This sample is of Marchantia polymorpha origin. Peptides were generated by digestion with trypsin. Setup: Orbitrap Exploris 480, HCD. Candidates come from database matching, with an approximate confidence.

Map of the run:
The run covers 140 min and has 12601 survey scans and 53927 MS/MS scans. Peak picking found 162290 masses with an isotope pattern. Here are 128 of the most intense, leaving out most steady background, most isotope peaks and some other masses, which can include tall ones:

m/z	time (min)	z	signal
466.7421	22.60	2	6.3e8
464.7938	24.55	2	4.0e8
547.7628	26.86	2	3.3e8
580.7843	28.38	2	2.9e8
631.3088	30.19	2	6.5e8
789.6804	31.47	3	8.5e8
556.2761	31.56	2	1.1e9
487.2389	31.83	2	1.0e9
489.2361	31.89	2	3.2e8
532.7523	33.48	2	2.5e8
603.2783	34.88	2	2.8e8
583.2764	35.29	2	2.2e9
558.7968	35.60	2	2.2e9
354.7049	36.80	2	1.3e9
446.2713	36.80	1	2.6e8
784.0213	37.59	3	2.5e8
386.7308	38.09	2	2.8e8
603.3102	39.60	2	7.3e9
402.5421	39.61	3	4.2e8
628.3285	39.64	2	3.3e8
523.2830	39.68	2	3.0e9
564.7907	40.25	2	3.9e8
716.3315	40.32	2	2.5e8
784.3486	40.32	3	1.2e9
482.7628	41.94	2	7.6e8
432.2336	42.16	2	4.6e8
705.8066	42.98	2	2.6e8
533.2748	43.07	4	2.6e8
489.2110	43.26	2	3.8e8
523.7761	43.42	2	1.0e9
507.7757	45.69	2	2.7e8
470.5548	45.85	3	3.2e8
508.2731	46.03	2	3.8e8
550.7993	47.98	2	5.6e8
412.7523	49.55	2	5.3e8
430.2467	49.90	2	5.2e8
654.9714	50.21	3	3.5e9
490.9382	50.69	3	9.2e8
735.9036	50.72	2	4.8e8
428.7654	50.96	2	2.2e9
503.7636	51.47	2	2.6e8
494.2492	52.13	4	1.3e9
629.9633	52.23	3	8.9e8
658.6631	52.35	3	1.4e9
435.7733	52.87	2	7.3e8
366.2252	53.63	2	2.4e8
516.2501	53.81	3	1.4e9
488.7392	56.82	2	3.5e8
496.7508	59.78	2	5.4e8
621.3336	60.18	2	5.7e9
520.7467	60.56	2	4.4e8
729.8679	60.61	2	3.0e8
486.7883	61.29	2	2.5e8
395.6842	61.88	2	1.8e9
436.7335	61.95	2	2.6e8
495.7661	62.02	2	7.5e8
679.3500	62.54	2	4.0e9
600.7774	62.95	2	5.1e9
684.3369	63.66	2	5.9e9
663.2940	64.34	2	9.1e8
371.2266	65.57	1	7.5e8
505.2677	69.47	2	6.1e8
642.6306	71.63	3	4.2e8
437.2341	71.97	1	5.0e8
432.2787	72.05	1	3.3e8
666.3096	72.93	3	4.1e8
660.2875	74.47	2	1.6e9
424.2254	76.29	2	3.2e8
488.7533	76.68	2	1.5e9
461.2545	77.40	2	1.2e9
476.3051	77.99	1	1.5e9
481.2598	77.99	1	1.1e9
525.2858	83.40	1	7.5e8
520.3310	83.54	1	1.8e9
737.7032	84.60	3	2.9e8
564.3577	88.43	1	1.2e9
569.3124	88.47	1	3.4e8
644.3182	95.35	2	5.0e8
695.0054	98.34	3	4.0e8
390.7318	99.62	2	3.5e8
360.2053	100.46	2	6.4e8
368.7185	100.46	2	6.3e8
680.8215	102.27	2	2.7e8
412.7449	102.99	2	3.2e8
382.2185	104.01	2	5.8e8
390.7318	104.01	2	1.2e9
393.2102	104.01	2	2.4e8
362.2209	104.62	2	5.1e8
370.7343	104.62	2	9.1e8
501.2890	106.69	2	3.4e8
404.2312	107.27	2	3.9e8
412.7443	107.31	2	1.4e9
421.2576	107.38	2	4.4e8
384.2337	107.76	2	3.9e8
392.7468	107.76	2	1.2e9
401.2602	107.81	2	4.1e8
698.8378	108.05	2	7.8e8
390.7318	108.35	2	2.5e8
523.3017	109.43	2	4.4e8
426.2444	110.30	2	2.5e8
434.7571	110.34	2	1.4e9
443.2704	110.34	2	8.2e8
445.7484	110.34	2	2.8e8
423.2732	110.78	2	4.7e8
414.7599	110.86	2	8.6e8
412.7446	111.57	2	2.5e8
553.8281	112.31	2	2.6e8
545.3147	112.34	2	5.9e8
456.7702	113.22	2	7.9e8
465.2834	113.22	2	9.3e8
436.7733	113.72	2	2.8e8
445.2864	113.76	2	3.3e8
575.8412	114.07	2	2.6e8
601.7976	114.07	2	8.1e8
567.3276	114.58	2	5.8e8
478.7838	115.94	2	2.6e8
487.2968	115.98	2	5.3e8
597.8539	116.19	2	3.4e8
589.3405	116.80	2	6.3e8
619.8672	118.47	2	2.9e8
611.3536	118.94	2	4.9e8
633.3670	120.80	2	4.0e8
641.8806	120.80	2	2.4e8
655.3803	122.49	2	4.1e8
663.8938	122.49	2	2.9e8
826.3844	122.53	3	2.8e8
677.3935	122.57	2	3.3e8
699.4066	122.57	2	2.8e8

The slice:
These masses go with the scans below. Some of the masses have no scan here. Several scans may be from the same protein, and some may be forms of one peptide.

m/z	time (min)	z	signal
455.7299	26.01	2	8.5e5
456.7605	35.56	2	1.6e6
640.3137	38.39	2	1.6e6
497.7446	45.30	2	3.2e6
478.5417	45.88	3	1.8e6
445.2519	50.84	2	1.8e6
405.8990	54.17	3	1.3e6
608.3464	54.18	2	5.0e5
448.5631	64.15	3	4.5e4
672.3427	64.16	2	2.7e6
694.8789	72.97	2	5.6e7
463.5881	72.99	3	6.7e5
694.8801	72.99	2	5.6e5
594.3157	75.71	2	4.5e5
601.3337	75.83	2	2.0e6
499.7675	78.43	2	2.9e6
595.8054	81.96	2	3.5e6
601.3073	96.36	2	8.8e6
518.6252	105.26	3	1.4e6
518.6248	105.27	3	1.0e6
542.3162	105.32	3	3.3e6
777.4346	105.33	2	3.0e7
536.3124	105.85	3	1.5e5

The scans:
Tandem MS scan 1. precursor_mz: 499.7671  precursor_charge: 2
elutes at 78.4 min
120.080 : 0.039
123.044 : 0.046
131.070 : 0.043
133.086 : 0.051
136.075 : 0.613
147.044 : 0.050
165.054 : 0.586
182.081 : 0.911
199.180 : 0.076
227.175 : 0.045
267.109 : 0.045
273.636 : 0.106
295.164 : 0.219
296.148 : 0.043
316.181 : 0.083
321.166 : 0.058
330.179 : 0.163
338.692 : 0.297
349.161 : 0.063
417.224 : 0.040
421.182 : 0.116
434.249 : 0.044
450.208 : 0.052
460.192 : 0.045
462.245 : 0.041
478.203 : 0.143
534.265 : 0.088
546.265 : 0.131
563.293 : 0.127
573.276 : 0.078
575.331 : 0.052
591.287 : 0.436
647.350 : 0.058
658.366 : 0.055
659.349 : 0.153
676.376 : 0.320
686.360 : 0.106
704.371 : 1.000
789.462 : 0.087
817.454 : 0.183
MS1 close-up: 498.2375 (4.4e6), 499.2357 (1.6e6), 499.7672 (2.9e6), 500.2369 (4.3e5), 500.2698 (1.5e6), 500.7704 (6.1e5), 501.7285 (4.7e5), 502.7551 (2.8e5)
Ranking:
1. GPGHELLLY: almost certain
Source protein: pyruvate dehydrogenase (acetyl-transferring) (AXG93_1112s1030, A0A176WAH0)
Ion assignments:
* 136.075 = Y immonium
* 182.081 = y(1)
* 199.180 = int. LL-28
* 227.175 = int. LL
* 267.109 = int. HE
* 295.164 = y(2)
* 296.148 = b(6)^2
* 321.166 = a(4)
* 349.161 = b(4)
* 421.182 = int. PGHE
* 450.208 = a(5)
* 460.192 = b(5)-18
* 478.203 = b(5)
* 534.265 = int. PGHEL
* 563.293 = a(6)
* 573.276 = b(6)-18
* 591.287 = b(6)
* 647.350 = int. PGHELL
* 676.376 = a(7)
* 686.360 = b(7)-18
* 704.371 = b(7)
* 789.462 = a(8)
* 817.454 = b(8)

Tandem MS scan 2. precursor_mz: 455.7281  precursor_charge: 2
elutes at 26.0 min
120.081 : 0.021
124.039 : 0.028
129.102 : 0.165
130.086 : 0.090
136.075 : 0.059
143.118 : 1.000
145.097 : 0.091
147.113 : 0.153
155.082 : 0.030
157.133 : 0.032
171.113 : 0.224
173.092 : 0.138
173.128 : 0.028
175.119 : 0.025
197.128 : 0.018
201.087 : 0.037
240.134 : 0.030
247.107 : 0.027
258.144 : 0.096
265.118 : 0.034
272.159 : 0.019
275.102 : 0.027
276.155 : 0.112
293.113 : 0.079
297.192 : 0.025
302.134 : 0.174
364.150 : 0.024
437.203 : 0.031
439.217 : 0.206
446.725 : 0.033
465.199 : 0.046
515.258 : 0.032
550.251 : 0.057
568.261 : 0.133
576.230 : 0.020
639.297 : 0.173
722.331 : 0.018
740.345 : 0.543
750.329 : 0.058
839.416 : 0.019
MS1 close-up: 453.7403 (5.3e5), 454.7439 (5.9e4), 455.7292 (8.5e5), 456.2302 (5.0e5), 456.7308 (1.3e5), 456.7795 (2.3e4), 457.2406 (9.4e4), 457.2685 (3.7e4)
Ranking:
1. AVTAEYEK: almost certain
Source protein: TATA element modulatory factor 1 TATA binding domain-containing protein (AXG93_3017s1040, A0A176WHG9)
Ion assignments:
* 129.102 = y(1)-18
* 130.086 = y(1)-17
* 136.075 = Y immonium
* 143.118 = a(2)
* 145.097 = int. TA-28
* 147.113 = y(1)
* 155.082 = int. TA-18
* 171.113 = b(2)
* 173.092 = int. TA
* 201.087 = int. AE
* 258.144 = y(2)-18
* 265.118 = int. EY-28
* 272.159 = b(3)
* 275.102 = int. EY-18
* 276.155 = y(2)
* 293.113 = int. EY
* 302.134 = int. TAE
* 364.150 = int. AEY
* 439.217 = y(3)
* 446.725 = prec-18^2
* 465.199 = int. TAEY
* 550.251 = y(4)-18
* 568.261 = y(4)
* 639.297 = y(5)
* 722.331 = y(6)-18
* 740.345 = y(6)
* 839.416 = y(7)

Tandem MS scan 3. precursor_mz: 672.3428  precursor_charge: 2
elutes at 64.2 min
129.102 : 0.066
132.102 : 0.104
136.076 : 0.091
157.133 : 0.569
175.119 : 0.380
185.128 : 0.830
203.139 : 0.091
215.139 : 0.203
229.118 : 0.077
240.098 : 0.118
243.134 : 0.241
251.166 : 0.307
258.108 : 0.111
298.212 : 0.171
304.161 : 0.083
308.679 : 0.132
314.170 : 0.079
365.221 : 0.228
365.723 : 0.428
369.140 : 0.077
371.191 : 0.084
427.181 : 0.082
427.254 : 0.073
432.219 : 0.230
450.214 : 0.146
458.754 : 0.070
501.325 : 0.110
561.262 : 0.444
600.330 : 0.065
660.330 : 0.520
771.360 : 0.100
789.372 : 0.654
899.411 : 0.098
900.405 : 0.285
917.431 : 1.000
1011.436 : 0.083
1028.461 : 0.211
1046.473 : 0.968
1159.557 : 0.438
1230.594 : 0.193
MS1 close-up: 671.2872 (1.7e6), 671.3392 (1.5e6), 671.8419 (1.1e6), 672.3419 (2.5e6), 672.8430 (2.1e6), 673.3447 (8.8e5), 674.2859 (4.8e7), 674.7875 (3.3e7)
Ranking:
1. LALEQEVEQER: almost certain
Source protein: TATA element modulatory factor 1 TATA binding domain-containing protein (AXG93_3017s1040, A0A176WHG9)
Ion assignments:
* 157.133 = a(2)
* 175.119 = y(1)
* 185.128 = b(2)
* 215.139 = int. LE-28
* 229.118 = int. EV
* 240.098 = int. EQ-18
* 243.134 = int. LE
* 258.108 = int. EQ
* 298.212 = b(3)
* 304.161 = y(2)
* 314.170 = int. ALE
* 371.191 = int. LEQ
* 427.254 = b(4)
* 432.219 = y(3)
* 450.214 = y(7)-18^2
* 561.262 = y(4)
* 660.330 = y(5)
* 771.360 = y(6)-18
* 789.372 = y(6)
* 900.405 = y(7)-17
* 917.431 = y(7)
* 1028.461 = y(8)-18
* 1046.473 = y(8)
* 1159.557 = y(9)
* 1230.594 = y(10)

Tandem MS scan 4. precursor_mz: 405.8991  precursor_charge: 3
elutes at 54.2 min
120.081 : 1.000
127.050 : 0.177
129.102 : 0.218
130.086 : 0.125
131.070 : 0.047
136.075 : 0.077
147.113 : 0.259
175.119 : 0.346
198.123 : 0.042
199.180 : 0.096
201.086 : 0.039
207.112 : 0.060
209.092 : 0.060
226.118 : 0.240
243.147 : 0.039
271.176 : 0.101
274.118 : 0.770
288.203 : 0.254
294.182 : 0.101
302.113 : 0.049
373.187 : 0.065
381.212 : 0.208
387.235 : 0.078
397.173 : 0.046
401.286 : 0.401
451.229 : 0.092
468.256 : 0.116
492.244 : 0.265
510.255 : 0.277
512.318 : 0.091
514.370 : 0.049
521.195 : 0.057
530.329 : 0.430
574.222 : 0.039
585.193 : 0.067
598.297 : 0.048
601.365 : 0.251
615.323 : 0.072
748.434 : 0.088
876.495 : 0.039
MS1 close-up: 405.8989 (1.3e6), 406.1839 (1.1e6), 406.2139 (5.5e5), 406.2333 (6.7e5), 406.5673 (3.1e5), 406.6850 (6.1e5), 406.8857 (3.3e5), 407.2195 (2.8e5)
Ranking:
1. NKPQFAEIIR: almost certain
Source protein: ATP synthase subunit alpha, chloroplastic (atpA, P06283)
Ion assignments:
* 120.081 = F immonium
* 175.119 = y(1)
* 201.086 = int. AE
* 226.118 = b(2)-17
* 243.147 = b(2)
* 271.176 = y(2)-17
* 288.203 = y(2)
* 373.187 = int. PQF
* 401.286 = y(3)
* 451.229 = b(4)-17
* 468.256 = b(4)
* 512.318 = y(4)-18
* 530.329 = y(4)
* 598.297 = b(5)-17
* 601.365 = y(5)
* 615.323 = b(5)
* 748.434 = y(6)
* 876.495 = y(7)

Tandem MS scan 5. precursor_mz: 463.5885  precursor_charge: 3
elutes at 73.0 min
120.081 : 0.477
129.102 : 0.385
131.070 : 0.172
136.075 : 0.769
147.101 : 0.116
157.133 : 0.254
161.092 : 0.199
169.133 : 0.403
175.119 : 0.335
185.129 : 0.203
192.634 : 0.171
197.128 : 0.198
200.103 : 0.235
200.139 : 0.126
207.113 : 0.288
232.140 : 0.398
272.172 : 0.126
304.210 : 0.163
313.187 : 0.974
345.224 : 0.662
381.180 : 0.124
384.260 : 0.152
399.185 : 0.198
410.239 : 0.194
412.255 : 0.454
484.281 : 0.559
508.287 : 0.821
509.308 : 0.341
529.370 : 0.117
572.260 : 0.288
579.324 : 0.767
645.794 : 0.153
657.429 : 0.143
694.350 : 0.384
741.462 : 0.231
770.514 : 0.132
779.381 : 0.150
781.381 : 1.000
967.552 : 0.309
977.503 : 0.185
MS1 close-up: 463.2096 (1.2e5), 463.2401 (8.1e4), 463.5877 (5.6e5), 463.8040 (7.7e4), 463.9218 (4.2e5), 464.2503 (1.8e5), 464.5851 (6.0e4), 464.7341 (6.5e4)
Ranking:
1. IAQVPVSDAYLGR: almost certain
Source protein: a variant or close relative of ATP synthase subunit alpha, chloroplastic (atpA, P06283)
Ion assignments:
* 136.075 = Y immonium
* 157.133 = a(2)
* 169.133 = int. VP-28
* 175.119 = y(1)
* 185.129 = b(2)
* 197.128 = int. VP
* 200.103 = int. AQ
* 232.140 = y(2)
* 313.187 = b(3)
* 345.224 = y(3)
* 384.260 = a(4)
* 399.185 = int. PVSD
* 412.255 = b(4)
* 508.287 = y(4)
* 509.308 = b(5)
* 579.324 = y(5)
* 694.350 = y(6)
* 781.381 = y(7)
* 977.503 = y(9)

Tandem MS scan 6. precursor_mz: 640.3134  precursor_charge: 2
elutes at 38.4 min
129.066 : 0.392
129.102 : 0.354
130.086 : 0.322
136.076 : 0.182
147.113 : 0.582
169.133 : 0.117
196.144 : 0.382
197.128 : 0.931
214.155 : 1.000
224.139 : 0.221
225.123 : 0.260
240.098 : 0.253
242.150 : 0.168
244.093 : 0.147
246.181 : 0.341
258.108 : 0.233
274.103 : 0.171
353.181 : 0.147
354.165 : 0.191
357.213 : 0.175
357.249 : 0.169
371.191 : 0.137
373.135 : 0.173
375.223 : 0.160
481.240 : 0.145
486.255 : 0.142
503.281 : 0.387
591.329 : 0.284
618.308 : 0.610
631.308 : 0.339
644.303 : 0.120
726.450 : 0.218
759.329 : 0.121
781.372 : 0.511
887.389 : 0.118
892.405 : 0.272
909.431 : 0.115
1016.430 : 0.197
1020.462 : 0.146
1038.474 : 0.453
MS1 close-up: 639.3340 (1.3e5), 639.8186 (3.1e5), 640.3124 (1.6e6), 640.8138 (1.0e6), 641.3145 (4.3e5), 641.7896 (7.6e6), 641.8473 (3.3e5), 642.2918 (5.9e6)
Ranking:
1. QIEQYN(deam)QEVK: almost certain
Source protein: ATP synthase subunit alpha, chloroplastic (atpA, P06283)
Ion assignments:
* 129.102 = y(1)-18
* 130.086 = y(1)-17
* 136.076 = Y immonium
* 147.113 = y(1)
* 214.155 = a(2)
* 224.139 = b(2)-18
* 225.123 = b(2)-17
* 240.098 = int. EQ-18
* 242.150 = b(2)
* 244.093 = int. N(deam)Q
* 246.181 = y(2)
* 258.108 = int. EQ
* 353.181 = b(3)-18
* 354.165 = b(3)-17
* 357.213 = y(3)-18
* 371.191 = b(3)
* 373.135 = int. N(deam)QE
* 375.223 = y(3)
* 481.240 = b(4)-18
* 486.255 = y(4)-17
* 503.281 = y(4)
* 618.308 = y(5)
* 631.308 = prec-18^2
* 644.303 = b(5)-18
* 759.329 = b(6)-18
* 781.372 = y(6)
* 887.389 = b(7)-18
* 892.405 = y(7)-17
* 909.431 = y(7)
* 1016.430 = b(8)-18
* 1020.462 = y(8)-18
* 1038.474 = y(8)

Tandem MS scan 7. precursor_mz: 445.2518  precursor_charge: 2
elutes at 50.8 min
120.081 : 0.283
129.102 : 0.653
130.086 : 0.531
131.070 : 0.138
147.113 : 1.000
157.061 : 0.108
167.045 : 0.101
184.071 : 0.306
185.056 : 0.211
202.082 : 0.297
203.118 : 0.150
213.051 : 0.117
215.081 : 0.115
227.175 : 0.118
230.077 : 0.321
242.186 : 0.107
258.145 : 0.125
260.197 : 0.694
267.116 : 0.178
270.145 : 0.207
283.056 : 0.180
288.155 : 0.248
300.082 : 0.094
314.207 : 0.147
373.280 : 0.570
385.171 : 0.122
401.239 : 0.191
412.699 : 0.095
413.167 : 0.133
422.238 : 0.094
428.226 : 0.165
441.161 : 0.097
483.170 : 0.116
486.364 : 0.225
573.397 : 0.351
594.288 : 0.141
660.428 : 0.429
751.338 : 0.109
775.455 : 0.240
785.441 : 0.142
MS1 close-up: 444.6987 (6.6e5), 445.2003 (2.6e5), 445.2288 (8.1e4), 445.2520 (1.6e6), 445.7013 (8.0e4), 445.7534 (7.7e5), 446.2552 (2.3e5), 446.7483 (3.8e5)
Ranking:
1. NDSSILLK: almost certain
Source protein: TATA element modulatory factor 1 TATA binding domain-containing protein (AXG93_3017s1040, A0A176WHG9)
Ion assignments:
* 129.102 = y(1)-18
* 130.086 = y(1)-17
* 147.113 = y(1)
* 202.082 = a(2)
* 213.051 = b(2)-17
* 227.175 = int. IL
* 230.077 = b(2)
* 242.186 = y(2)-18
* 260.197 = y(2)
* 270.145 = int. SSI-18
* 288.155 = int. SSI
* 300.082 = b(3)-17
* 314.207 = int. SIL
* 373.280 = y(3)
* 401.239 = int. SSIL
* 486.364 = y(4)
* 573.397 = y(5)
* 660.428 = y(6)
* 775.455 = y(7)

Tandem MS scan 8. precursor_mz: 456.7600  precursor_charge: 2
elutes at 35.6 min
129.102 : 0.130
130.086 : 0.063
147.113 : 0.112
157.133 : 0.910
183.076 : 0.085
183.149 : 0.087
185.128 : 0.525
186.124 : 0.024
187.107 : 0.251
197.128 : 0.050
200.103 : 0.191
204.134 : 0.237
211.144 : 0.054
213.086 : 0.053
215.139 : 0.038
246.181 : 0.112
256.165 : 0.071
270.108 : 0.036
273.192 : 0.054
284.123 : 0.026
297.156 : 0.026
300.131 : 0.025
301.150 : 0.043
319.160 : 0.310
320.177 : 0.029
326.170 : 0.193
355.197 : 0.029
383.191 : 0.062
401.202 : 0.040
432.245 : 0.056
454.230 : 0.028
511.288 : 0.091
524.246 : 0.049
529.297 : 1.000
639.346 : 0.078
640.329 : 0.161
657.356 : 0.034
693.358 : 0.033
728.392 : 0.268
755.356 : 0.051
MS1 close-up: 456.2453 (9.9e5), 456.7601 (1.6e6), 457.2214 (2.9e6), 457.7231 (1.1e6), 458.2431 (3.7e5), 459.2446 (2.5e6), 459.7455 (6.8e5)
Ranking:
1. ALAQPIDGK: almost certain
Source protein: ATP synthase subunit alpha, chloroplastic (atpA, P06283)
Ion assignments:
* 129.102 = y(1)-18
* 130.086 = y(1)-17
* 147.113 = y(1)
* 157.133 = a(2)
* 183.149 = int. PI-28
* 185.128 = b(2)
* 186.124 = y(2)-18
* 187.107 = y(2)-17
* 200.103 = int. AQ
* 204.134 = y(2)
* 211.144 = int. PI
* 256.165 = b(3)
* 297.156 = int. AQP
* 301.150 = y(3)-18
* 319.160 = y(3)
* 320.177 = y(6)-18^2
* 326.170 = int. PID
* 383.191 = int. PIDG
* 432.245 = y(4)
* 454.230 = int. QPID
* 511.288 = y(5)-18
* 529.297 = y(5)
* 639.346 = y(6)-18
* 640.329 = y(6)-17
* 657.356 = y(6)
* 728.392 = y(7)

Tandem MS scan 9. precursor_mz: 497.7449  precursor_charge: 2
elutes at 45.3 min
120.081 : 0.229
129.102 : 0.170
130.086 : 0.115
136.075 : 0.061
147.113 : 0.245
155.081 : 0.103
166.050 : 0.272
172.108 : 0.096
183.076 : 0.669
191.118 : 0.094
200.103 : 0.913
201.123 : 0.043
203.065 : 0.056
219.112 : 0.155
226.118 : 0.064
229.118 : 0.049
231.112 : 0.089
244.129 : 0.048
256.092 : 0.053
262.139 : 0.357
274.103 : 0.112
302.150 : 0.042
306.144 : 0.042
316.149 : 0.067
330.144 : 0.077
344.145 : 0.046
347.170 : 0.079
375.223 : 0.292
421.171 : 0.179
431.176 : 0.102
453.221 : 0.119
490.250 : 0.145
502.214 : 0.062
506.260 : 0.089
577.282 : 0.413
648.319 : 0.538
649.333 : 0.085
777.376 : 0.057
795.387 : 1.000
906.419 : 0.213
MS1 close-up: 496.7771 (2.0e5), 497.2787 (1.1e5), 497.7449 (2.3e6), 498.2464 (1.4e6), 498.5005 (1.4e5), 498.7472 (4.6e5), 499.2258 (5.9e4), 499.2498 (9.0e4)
Ranking:
1. AQFASDLDK: almost certain
Source protein: ATP synthase subunit alpha, chloroplastic (atpA, P06283)
Ion assignments:
* 120.081 = F immonium
* 129.102 = y(1)-18
* 130.086 = y(1)-17
* 147.113 = y(1)
* 172.108 = a(2)
* 183.076 = b(2)-17
* 191.118 = int. FA-28
* 200.103 = b(2)
* 201.123 = int. DL-28
* 203.065 = int. SD
* 219.112 = int. FA
* 229.118 = int. DL
* 244.129 = y(2)-18
* 256.092 = int. ASD-18
* 262.139 = y(2)
* 274.103 = int. ASD
* 306.144 = int. FAS
* 316.149 = y(6)-17^2
* 330.144 = b(3)-17
* 344.145 = int. DLD
* 347.170 = b(3)
* 375.223 = y(3)
* 421.171 = int. FASD
* 431.176 = int. SDLD
* 453.221 = y(8)-18^2
* 490.250 = y(4)
* 577.282 = y(5)
* 648.319 = y(6)
* 777.376 = y(7)-18
* 795.387 = y(7)
* 906.419 = y(8)-17

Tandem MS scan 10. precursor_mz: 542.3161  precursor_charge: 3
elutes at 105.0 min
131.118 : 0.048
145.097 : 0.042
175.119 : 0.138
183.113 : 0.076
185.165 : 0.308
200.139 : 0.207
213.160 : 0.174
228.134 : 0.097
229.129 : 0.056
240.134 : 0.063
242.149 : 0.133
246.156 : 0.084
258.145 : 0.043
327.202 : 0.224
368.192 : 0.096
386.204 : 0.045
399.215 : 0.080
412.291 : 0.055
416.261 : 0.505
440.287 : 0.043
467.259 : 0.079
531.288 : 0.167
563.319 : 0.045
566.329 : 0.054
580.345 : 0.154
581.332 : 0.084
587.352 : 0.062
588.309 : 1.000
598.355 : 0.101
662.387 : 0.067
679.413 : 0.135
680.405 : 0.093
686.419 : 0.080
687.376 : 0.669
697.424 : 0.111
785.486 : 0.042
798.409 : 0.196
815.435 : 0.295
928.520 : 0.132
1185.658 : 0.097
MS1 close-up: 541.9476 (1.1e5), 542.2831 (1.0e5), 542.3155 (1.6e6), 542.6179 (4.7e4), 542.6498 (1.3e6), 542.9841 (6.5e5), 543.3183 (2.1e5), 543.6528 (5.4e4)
Ranking:
1. IVNIGTVLQVGDGIAR: almost certain
Source protein: ATP synthase subunit alpha, chloroplastic (atpA, P06283)
Ion assignments:
* 175.119 = y(1)
* 185.165 = a(2)
* 200.139 = int. NI-28
* 213.160 = b(2)
* 228.134 = int. NI
* 229.129 = y(2)-17
* 240.134 = int. GTV-18
* 242.149 = int. LQ
* 246.156 = y(2)
* 258.145 = int. GTV
* 327.202 = b(3)
* 386.204 = int. NIGT
* 399.215 = y(8)-18^2
* 412.291 = a(4)
* 416.261 = y(4)
* 440.287 = b(4)
* 531.288 = y(5)
* 580.345 = b(6)-18
* 581.332 = b(6)-17
* 588.309 = y(6)
* 598.355 = b(6)
* 679.413 = b(7)-18
* 687.376 = y(7)
* 697.424 = b(7)
* 798.409 = y(8)-17
* 815.435 = y(8)
* 928.520 = y(9)
* 1185.658 = y(12)

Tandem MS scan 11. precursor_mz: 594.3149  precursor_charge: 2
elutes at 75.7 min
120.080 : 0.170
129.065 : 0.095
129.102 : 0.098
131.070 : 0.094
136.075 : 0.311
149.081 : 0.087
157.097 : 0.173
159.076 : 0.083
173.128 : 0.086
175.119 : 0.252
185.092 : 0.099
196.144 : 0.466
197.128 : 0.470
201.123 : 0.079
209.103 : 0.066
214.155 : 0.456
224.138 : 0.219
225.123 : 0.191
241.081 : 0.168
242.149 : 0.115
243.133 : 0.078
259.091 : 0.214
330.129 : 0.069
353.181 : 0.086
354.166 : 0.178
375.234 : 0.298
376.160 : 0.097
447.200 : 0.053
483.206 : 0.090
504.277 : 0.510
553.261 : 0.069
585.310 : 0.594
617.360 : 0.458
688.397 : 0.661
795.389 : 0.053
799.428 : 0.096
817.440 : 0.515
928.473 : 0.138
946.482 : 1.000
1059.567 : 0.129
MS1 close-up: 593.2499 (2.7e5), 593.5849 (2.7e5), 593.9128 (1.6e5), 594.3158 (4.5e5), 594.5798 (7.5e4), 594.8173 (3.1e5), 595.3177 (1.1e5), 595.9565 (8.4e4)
Ranking:
1. QLEEAIESLR: almost certain
Source protein: TATA element modulatory factor 1 TATA binding domain-containing protein (AXG93_3017s1040, A0A176WHG9)
Ion assignments:
* 173.128 = int. SL-28
* 175.119 = y(1)
* 201.123 = int. SL
* 214.155 = a(2)
* 224.138 = b(2)-18
* 225.123 = b(2)-17
* 241.081 = int. EE-18
* 242.149 = b(2)
* 243.133 = int. LE
* 259.091 = int. EE
* 330.129 = int. EEA
* 353.181 = b(3)-18
* 354.166 = b(3)-17
* 375.234 = y(3)
* 483.206 = b(4)-17
* 504.277 = y(4)
* 553.261 = b(5)-18
* 585.310 = prec-18^2
* 617.360 = y(5)
* 688.397 = y(6)
* 795.389 = b(7)-18
* 799.428 = y(7)-18
* 817.440 = y(7)
* 928.473 = y(8)-18
* 946.482 = y(8)
* 1059.567 = y(9)

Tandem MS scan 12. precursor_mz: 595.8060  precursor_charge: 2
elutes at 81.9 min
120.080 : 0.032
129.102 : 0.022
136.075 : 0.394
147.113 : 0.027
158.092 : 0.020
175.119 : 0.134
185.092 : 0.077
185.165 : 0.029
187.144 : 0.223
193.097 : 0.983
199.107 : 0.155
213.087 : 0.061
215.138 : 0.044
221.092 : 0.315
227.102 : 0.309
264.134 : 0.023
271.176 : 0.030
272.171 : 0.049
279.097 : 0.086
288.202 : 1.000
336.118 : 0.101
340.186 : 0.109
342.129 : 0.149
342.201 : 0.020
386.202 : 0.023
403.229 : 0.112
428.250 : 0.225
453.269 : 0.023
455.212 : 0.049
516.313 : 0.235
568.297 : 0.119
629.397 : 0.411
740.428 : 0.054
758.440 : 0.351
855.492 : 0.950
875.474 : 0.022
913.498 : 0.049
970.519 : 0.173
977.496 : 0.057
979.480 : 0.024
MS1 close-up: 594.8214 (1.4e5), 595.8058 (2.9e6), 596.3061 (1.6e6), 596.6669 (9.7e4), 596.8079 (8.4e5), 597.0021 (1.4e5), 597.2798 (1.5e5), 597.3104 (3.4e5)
Ranking:
1. GYDPEIIDIR: almost certain
Source protein: pyruvate dehydrogenase (acetyl-transferring) (AXG93_1112s1030, A0A176WAH0)
Ion assignments:
* 136.075 = Y immonium
* 158.092 = y(1)-17
* 175.119 = y(1)
* 185.092 = int. DP-28
* 193.097 = a(2)
* 199.107 = int. PE-28
* 213.087 = int. DP
* 221.092 = b(2)
* 227.102 = int. PE
* 271.176 = y(2)-17
* 279.097 = int. YD
* 288.202 = y(2)
* 336.118 = b(3)
* 340.186 = int. PEI
* 342.129 = int. DPE
* 342.201 = int. IID
* 386.202 = y(3)-17
* 403.229 = y(3)
* 428.250 = y(7)^2
* 453.269 = int. PEII
* 455.212 = int. DPEI
* 516.313 = y(4)
* 568.297 = int. PEIID
* 629.397 = y(5)
* 740.428 = y(6)-18
* 758.440 = y(6)
* 855.492 = y(7)
* 970.519 = y(8)

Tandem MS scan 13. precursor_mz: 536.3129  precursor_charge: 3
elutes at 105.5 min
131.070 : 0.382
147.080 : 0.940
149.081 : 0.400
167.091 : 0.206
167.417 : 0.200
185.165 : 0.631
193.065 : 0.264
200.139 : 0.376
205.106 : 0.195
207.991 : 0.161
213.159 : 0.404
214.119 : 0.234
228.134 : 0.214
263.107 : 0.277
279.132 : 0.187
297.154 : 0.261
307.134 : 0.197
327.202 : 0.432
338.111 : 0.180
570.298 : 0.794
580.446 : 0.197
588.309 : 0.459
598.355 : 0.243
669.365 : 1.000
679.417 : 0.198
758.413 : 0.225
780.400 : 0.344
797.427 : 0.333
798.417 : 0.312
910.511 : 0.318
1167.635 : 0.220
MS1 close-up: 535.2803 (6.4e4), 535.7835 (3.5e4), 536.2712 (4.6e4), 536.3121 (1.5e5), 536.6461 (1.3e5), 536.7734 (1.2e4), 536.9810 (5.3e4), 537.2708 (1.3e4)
Compared with scan 10, the neutral mass is about 18.01 Da lighter. The peaks in common include scan 10's b(2), b(3) and b(6). Shifted by that mass: that scan's y(6) to 570.298, y(7) to 669.365, y(8) to 797.427, y(9) to 910.511, y(12) to 1167.635.
Ranking:
1. IVNIGTVLQVGD(-h2o)GIAR: more likely than not
Source protein: ATP synthase subunit alpha, chloroplastic (atpA, P06283), if the peptide is right
Ion assignments:
* 185.165 = a(2)
* 200.139 = int. NI-28
* 213.159 = b(2)
* 214.119 = int. VN
* 228.134 = int. NI
* 327.202 = b(3)
* 570.298 = y(6)
* 598.355 = b(6)
* 669.365 = y(7)
* 679.417 = b(7)-18
* 780.400 = y(8)-17
* 797.427 = y(8)
* 910.511 = y(9)
* 1167.635 = y(12)

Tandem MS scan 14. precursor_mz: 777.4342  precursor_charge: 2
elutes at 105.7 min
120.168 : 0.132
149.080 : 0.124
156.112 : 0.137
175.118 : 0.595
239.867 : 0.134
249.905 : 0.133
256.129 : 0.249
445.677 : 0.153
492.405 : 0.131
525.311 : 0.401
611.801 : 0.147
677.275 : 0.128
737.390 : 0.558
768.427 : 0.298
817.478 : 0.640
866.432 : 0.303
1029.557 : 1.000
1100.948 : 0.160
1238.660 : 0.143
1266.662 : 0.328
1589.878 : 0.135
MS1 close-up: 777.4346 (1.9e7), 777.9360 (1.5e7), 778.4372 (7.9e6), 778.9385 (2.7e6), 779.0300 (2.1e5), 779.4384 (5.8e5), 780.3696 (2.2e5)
Ranking:
1. (ac)-VNIRPDEISSIIR: almost certain
Source protein: ATP synthase subunit alpha, chloroplastic (atpA, P06283)
Ion assignments:
* 175.118 = y(1)
* 256.129 = b(2)
* 525.311 = b(4)
* 737.390 = b(6)
* 768.427 = prec-18^2
* 817.478 = y(7)
* 866.432 = b(7)
* 1029.557 = y(9)
* 1266.662 = b(11)

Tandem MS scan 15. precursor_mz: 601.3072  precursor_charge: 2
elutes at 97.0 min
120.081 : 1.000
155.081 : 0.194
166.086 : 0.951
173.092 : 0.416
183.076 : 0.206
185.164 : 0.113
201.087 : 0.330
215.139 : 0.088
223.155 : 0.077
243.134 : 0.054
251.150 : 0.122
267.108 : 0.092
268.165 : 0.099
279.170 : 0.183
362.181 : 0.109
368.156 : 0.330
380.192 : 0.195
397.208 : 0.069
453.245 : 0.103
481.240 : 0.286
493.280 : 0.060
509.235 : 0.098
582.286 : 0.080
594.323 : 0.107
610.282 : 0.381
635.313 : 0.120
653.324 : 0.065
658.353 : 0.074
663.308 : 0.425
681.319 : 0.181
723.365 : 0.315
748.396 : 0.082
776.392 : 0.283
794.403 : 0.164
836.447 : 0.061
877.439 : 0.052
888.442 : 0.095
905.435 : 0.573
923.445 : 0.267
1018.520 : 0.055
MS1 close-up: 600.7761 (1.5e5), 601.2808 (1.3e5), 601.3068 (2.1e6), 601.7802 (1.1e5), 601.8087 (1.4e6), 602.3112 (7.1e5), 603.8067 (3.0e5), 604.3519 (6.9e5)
Ranking:
1. EAITEHIELF: almost certain
Source protein: ATP synthase subunit alpha, chloroplastic (atpA, P06283)
Ion assignments:
* 120.081 = F immonium
* 166.086 = y(1)
* 173.092 = a(2)
* 183.076 = b(2)-18
* 201.087 = b(2)
* 215.139 = int. IT
* 223.155 = int. HI-28
* 243.134 = int. IE
* 251.150 = int. HI
* 267.108 = int. EH
* 279.170 = y(2)
* 362.181 = int. EHI-18
* 368.156 = int. TEH
* 380.192 = int. EHI
* 397.208 = b(4)-18
* 481.240 = int. ITEH
* 493.280 = int. HIEL
* 509.235 = int. EHIE
* 653.324 = a(6)
* 658.353 = y(5)
* 663.308 = b(6)-18
* 681.319 = b(6)
* 776.392 = b(7)-18
* 794.403 = b(7)
* 888.442 = y(7)
* 905.435 = b(8)-18
* 923.445 = b(8)
* 1018.520 = b(9)-18

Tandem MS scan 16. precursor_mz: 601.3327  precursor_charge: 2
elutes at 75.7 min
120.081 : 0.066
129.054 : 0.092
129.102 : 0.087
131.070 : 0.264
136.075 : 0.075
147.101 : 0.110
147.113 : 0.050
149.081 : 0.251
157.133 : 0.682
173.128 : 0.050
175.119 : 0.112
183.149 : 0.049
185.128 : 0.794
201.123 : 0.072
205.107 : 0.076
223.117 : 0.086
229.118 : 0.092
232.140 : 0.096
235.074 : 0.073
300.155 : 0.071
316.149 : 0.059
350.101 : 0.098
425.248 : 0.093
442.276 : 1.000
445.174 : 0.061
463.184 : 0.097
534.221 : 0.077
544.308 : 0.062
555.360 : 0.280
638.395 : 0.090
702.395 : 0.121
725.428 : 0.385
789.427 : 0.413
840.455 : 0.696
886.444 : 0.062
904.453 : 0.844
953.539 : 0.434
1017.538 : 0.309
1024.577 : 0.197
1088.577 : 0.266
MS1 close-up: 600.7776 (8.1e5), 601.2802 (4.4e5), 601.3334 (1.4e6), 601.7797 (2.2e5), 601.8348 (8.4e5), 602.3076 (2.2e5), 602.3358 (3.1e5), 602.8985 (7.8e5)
Ranking:
1. IAIDSM(ox)IPIGR: almost certain
Source protein: ATP synthase subunit alpha, chloroplastic (atpA, P06283)
Ion assignments:
* 157.133 = a(2)
* 175.119 = y(1)
* 185.128 = b(2)
* 201.123 = int. ID-28
* 229.118 = int. ID
* 232.140 = y(2)
* 235.074 = int. SM(ox)
* 300.155 = int. AID
* 316.149 = int. IDS
* 350.101 = int. DSM(ox)
* 425.248 = y(4)-17
* 442.276 = y(4)
* 463.184 = int. IDSM(ox)
* 555.360 = y(5)
* 638.395 = y(6)-64
* 702.395 = y(6)
* 725.428 = y(7)-64
* 789.427 = y(7)
* 840.455 = y(8)-64
* 886.444 = y(8)-18
* 904.453 = y(8)
* 953.539 = y(9)-64
* 1017.538 = y(9)
* 1024.577 = y(10)-64
* 1088.577 = y(10)

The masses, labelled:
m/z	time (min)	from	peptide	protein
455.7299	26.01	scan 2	AVTAEYEK	TATA element modulatory factor 1 TATA binding domain-containing protein (A0A176WHG9)
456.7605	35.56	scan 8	ALAQPIDGK	atpA
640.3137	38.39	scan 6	QIEQYN(deam)QEVK	atpA
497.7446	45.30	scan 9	AQFASDLDK	atpA
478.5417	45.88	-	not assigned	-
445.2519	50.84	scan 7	NDSSILLK	TATA element modulatory factor 1 TATA binding domain-containing protein (A0A176WHG9)
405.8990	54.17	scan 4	NKPQFAEIIR	atpA
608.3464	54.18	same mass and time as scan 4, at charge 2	NKPQFAEIIR	atpA
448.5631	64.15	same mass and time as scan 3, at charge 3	LALEQEVEQER	TATA element modulatory factor 1 TATA binding domain-containing protein (A0A176WHG9)
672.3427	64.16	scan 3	LALEQEVEQER	TATA element modulatory factor 1 TATA binding domain-containing protein (A0A176WHG9)
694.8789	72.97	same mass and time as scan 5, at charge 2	IAQVPVSDAYLGR	a variant or close relative of atpA
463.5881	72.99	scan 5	IAQVPVSDAYLGR	a variant or close relative of atpA
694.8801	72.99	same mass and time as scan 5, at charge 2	IAQVPVSDAYLGR	a variant or close relative of atpA
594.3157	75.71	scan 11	QLEEAIESLR	TATA element modulatory factor 1 TATA binding domain-containing protein (A0A176WHG9)
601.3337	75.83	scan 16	IAIDSM(ox)IPIGR	atpA
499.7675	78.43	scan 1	GPGHELLLY	pyruvate dehydrogenase (acetyl-transferring) (A0A176WAH0)
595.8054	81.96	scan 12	GYDPEIIDIR	pyruvate dehydrogenase (acetyl-transferring) (A0A176WAH0)
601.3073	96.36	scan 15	EAITEHIELF	atpA
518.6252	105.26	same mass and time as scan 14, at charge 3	(ac)-VNIRPDEISSIIR	atpA
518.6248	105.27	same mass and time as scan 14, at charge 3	(ac)-VNIRPDEISSIIR	atpA
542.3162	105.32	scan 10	IVNIGTVLQVGDGIAR	atpA
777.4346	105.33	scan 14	(ac)-VNIRPDEISSIIR	atpA
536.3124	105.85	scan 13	IVNIGTVLQVGD(-h2o)GIAR (uncertain)	atpA, if the peptide is right

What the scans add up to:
- Scans 1 and 12: 2 peptides of pyruvate dehydrogenase (acetyl-transferring) (AXG93_1112s1030, A0A176WAH0). These scans cover residues 89-97 and 317-326 of its 415 residues.
- Scans 2, 3, 7 and 11: 4 peptides of TATA element modulatory factor 1 TATA binding domain-containing protein (AXG93_3017s1040, A0A176WHG9). These scans cover residues 404-411, 687-696 and 711-729 of its 938 residues.
- Scans 4, 5, 6, 8, 9, 10, 14, 15 and 16: 9 peptides of ATP synthase subunit alpha, chloroplastic (atpA, P06283) or of its close relatives. Scan 13 may belong here too.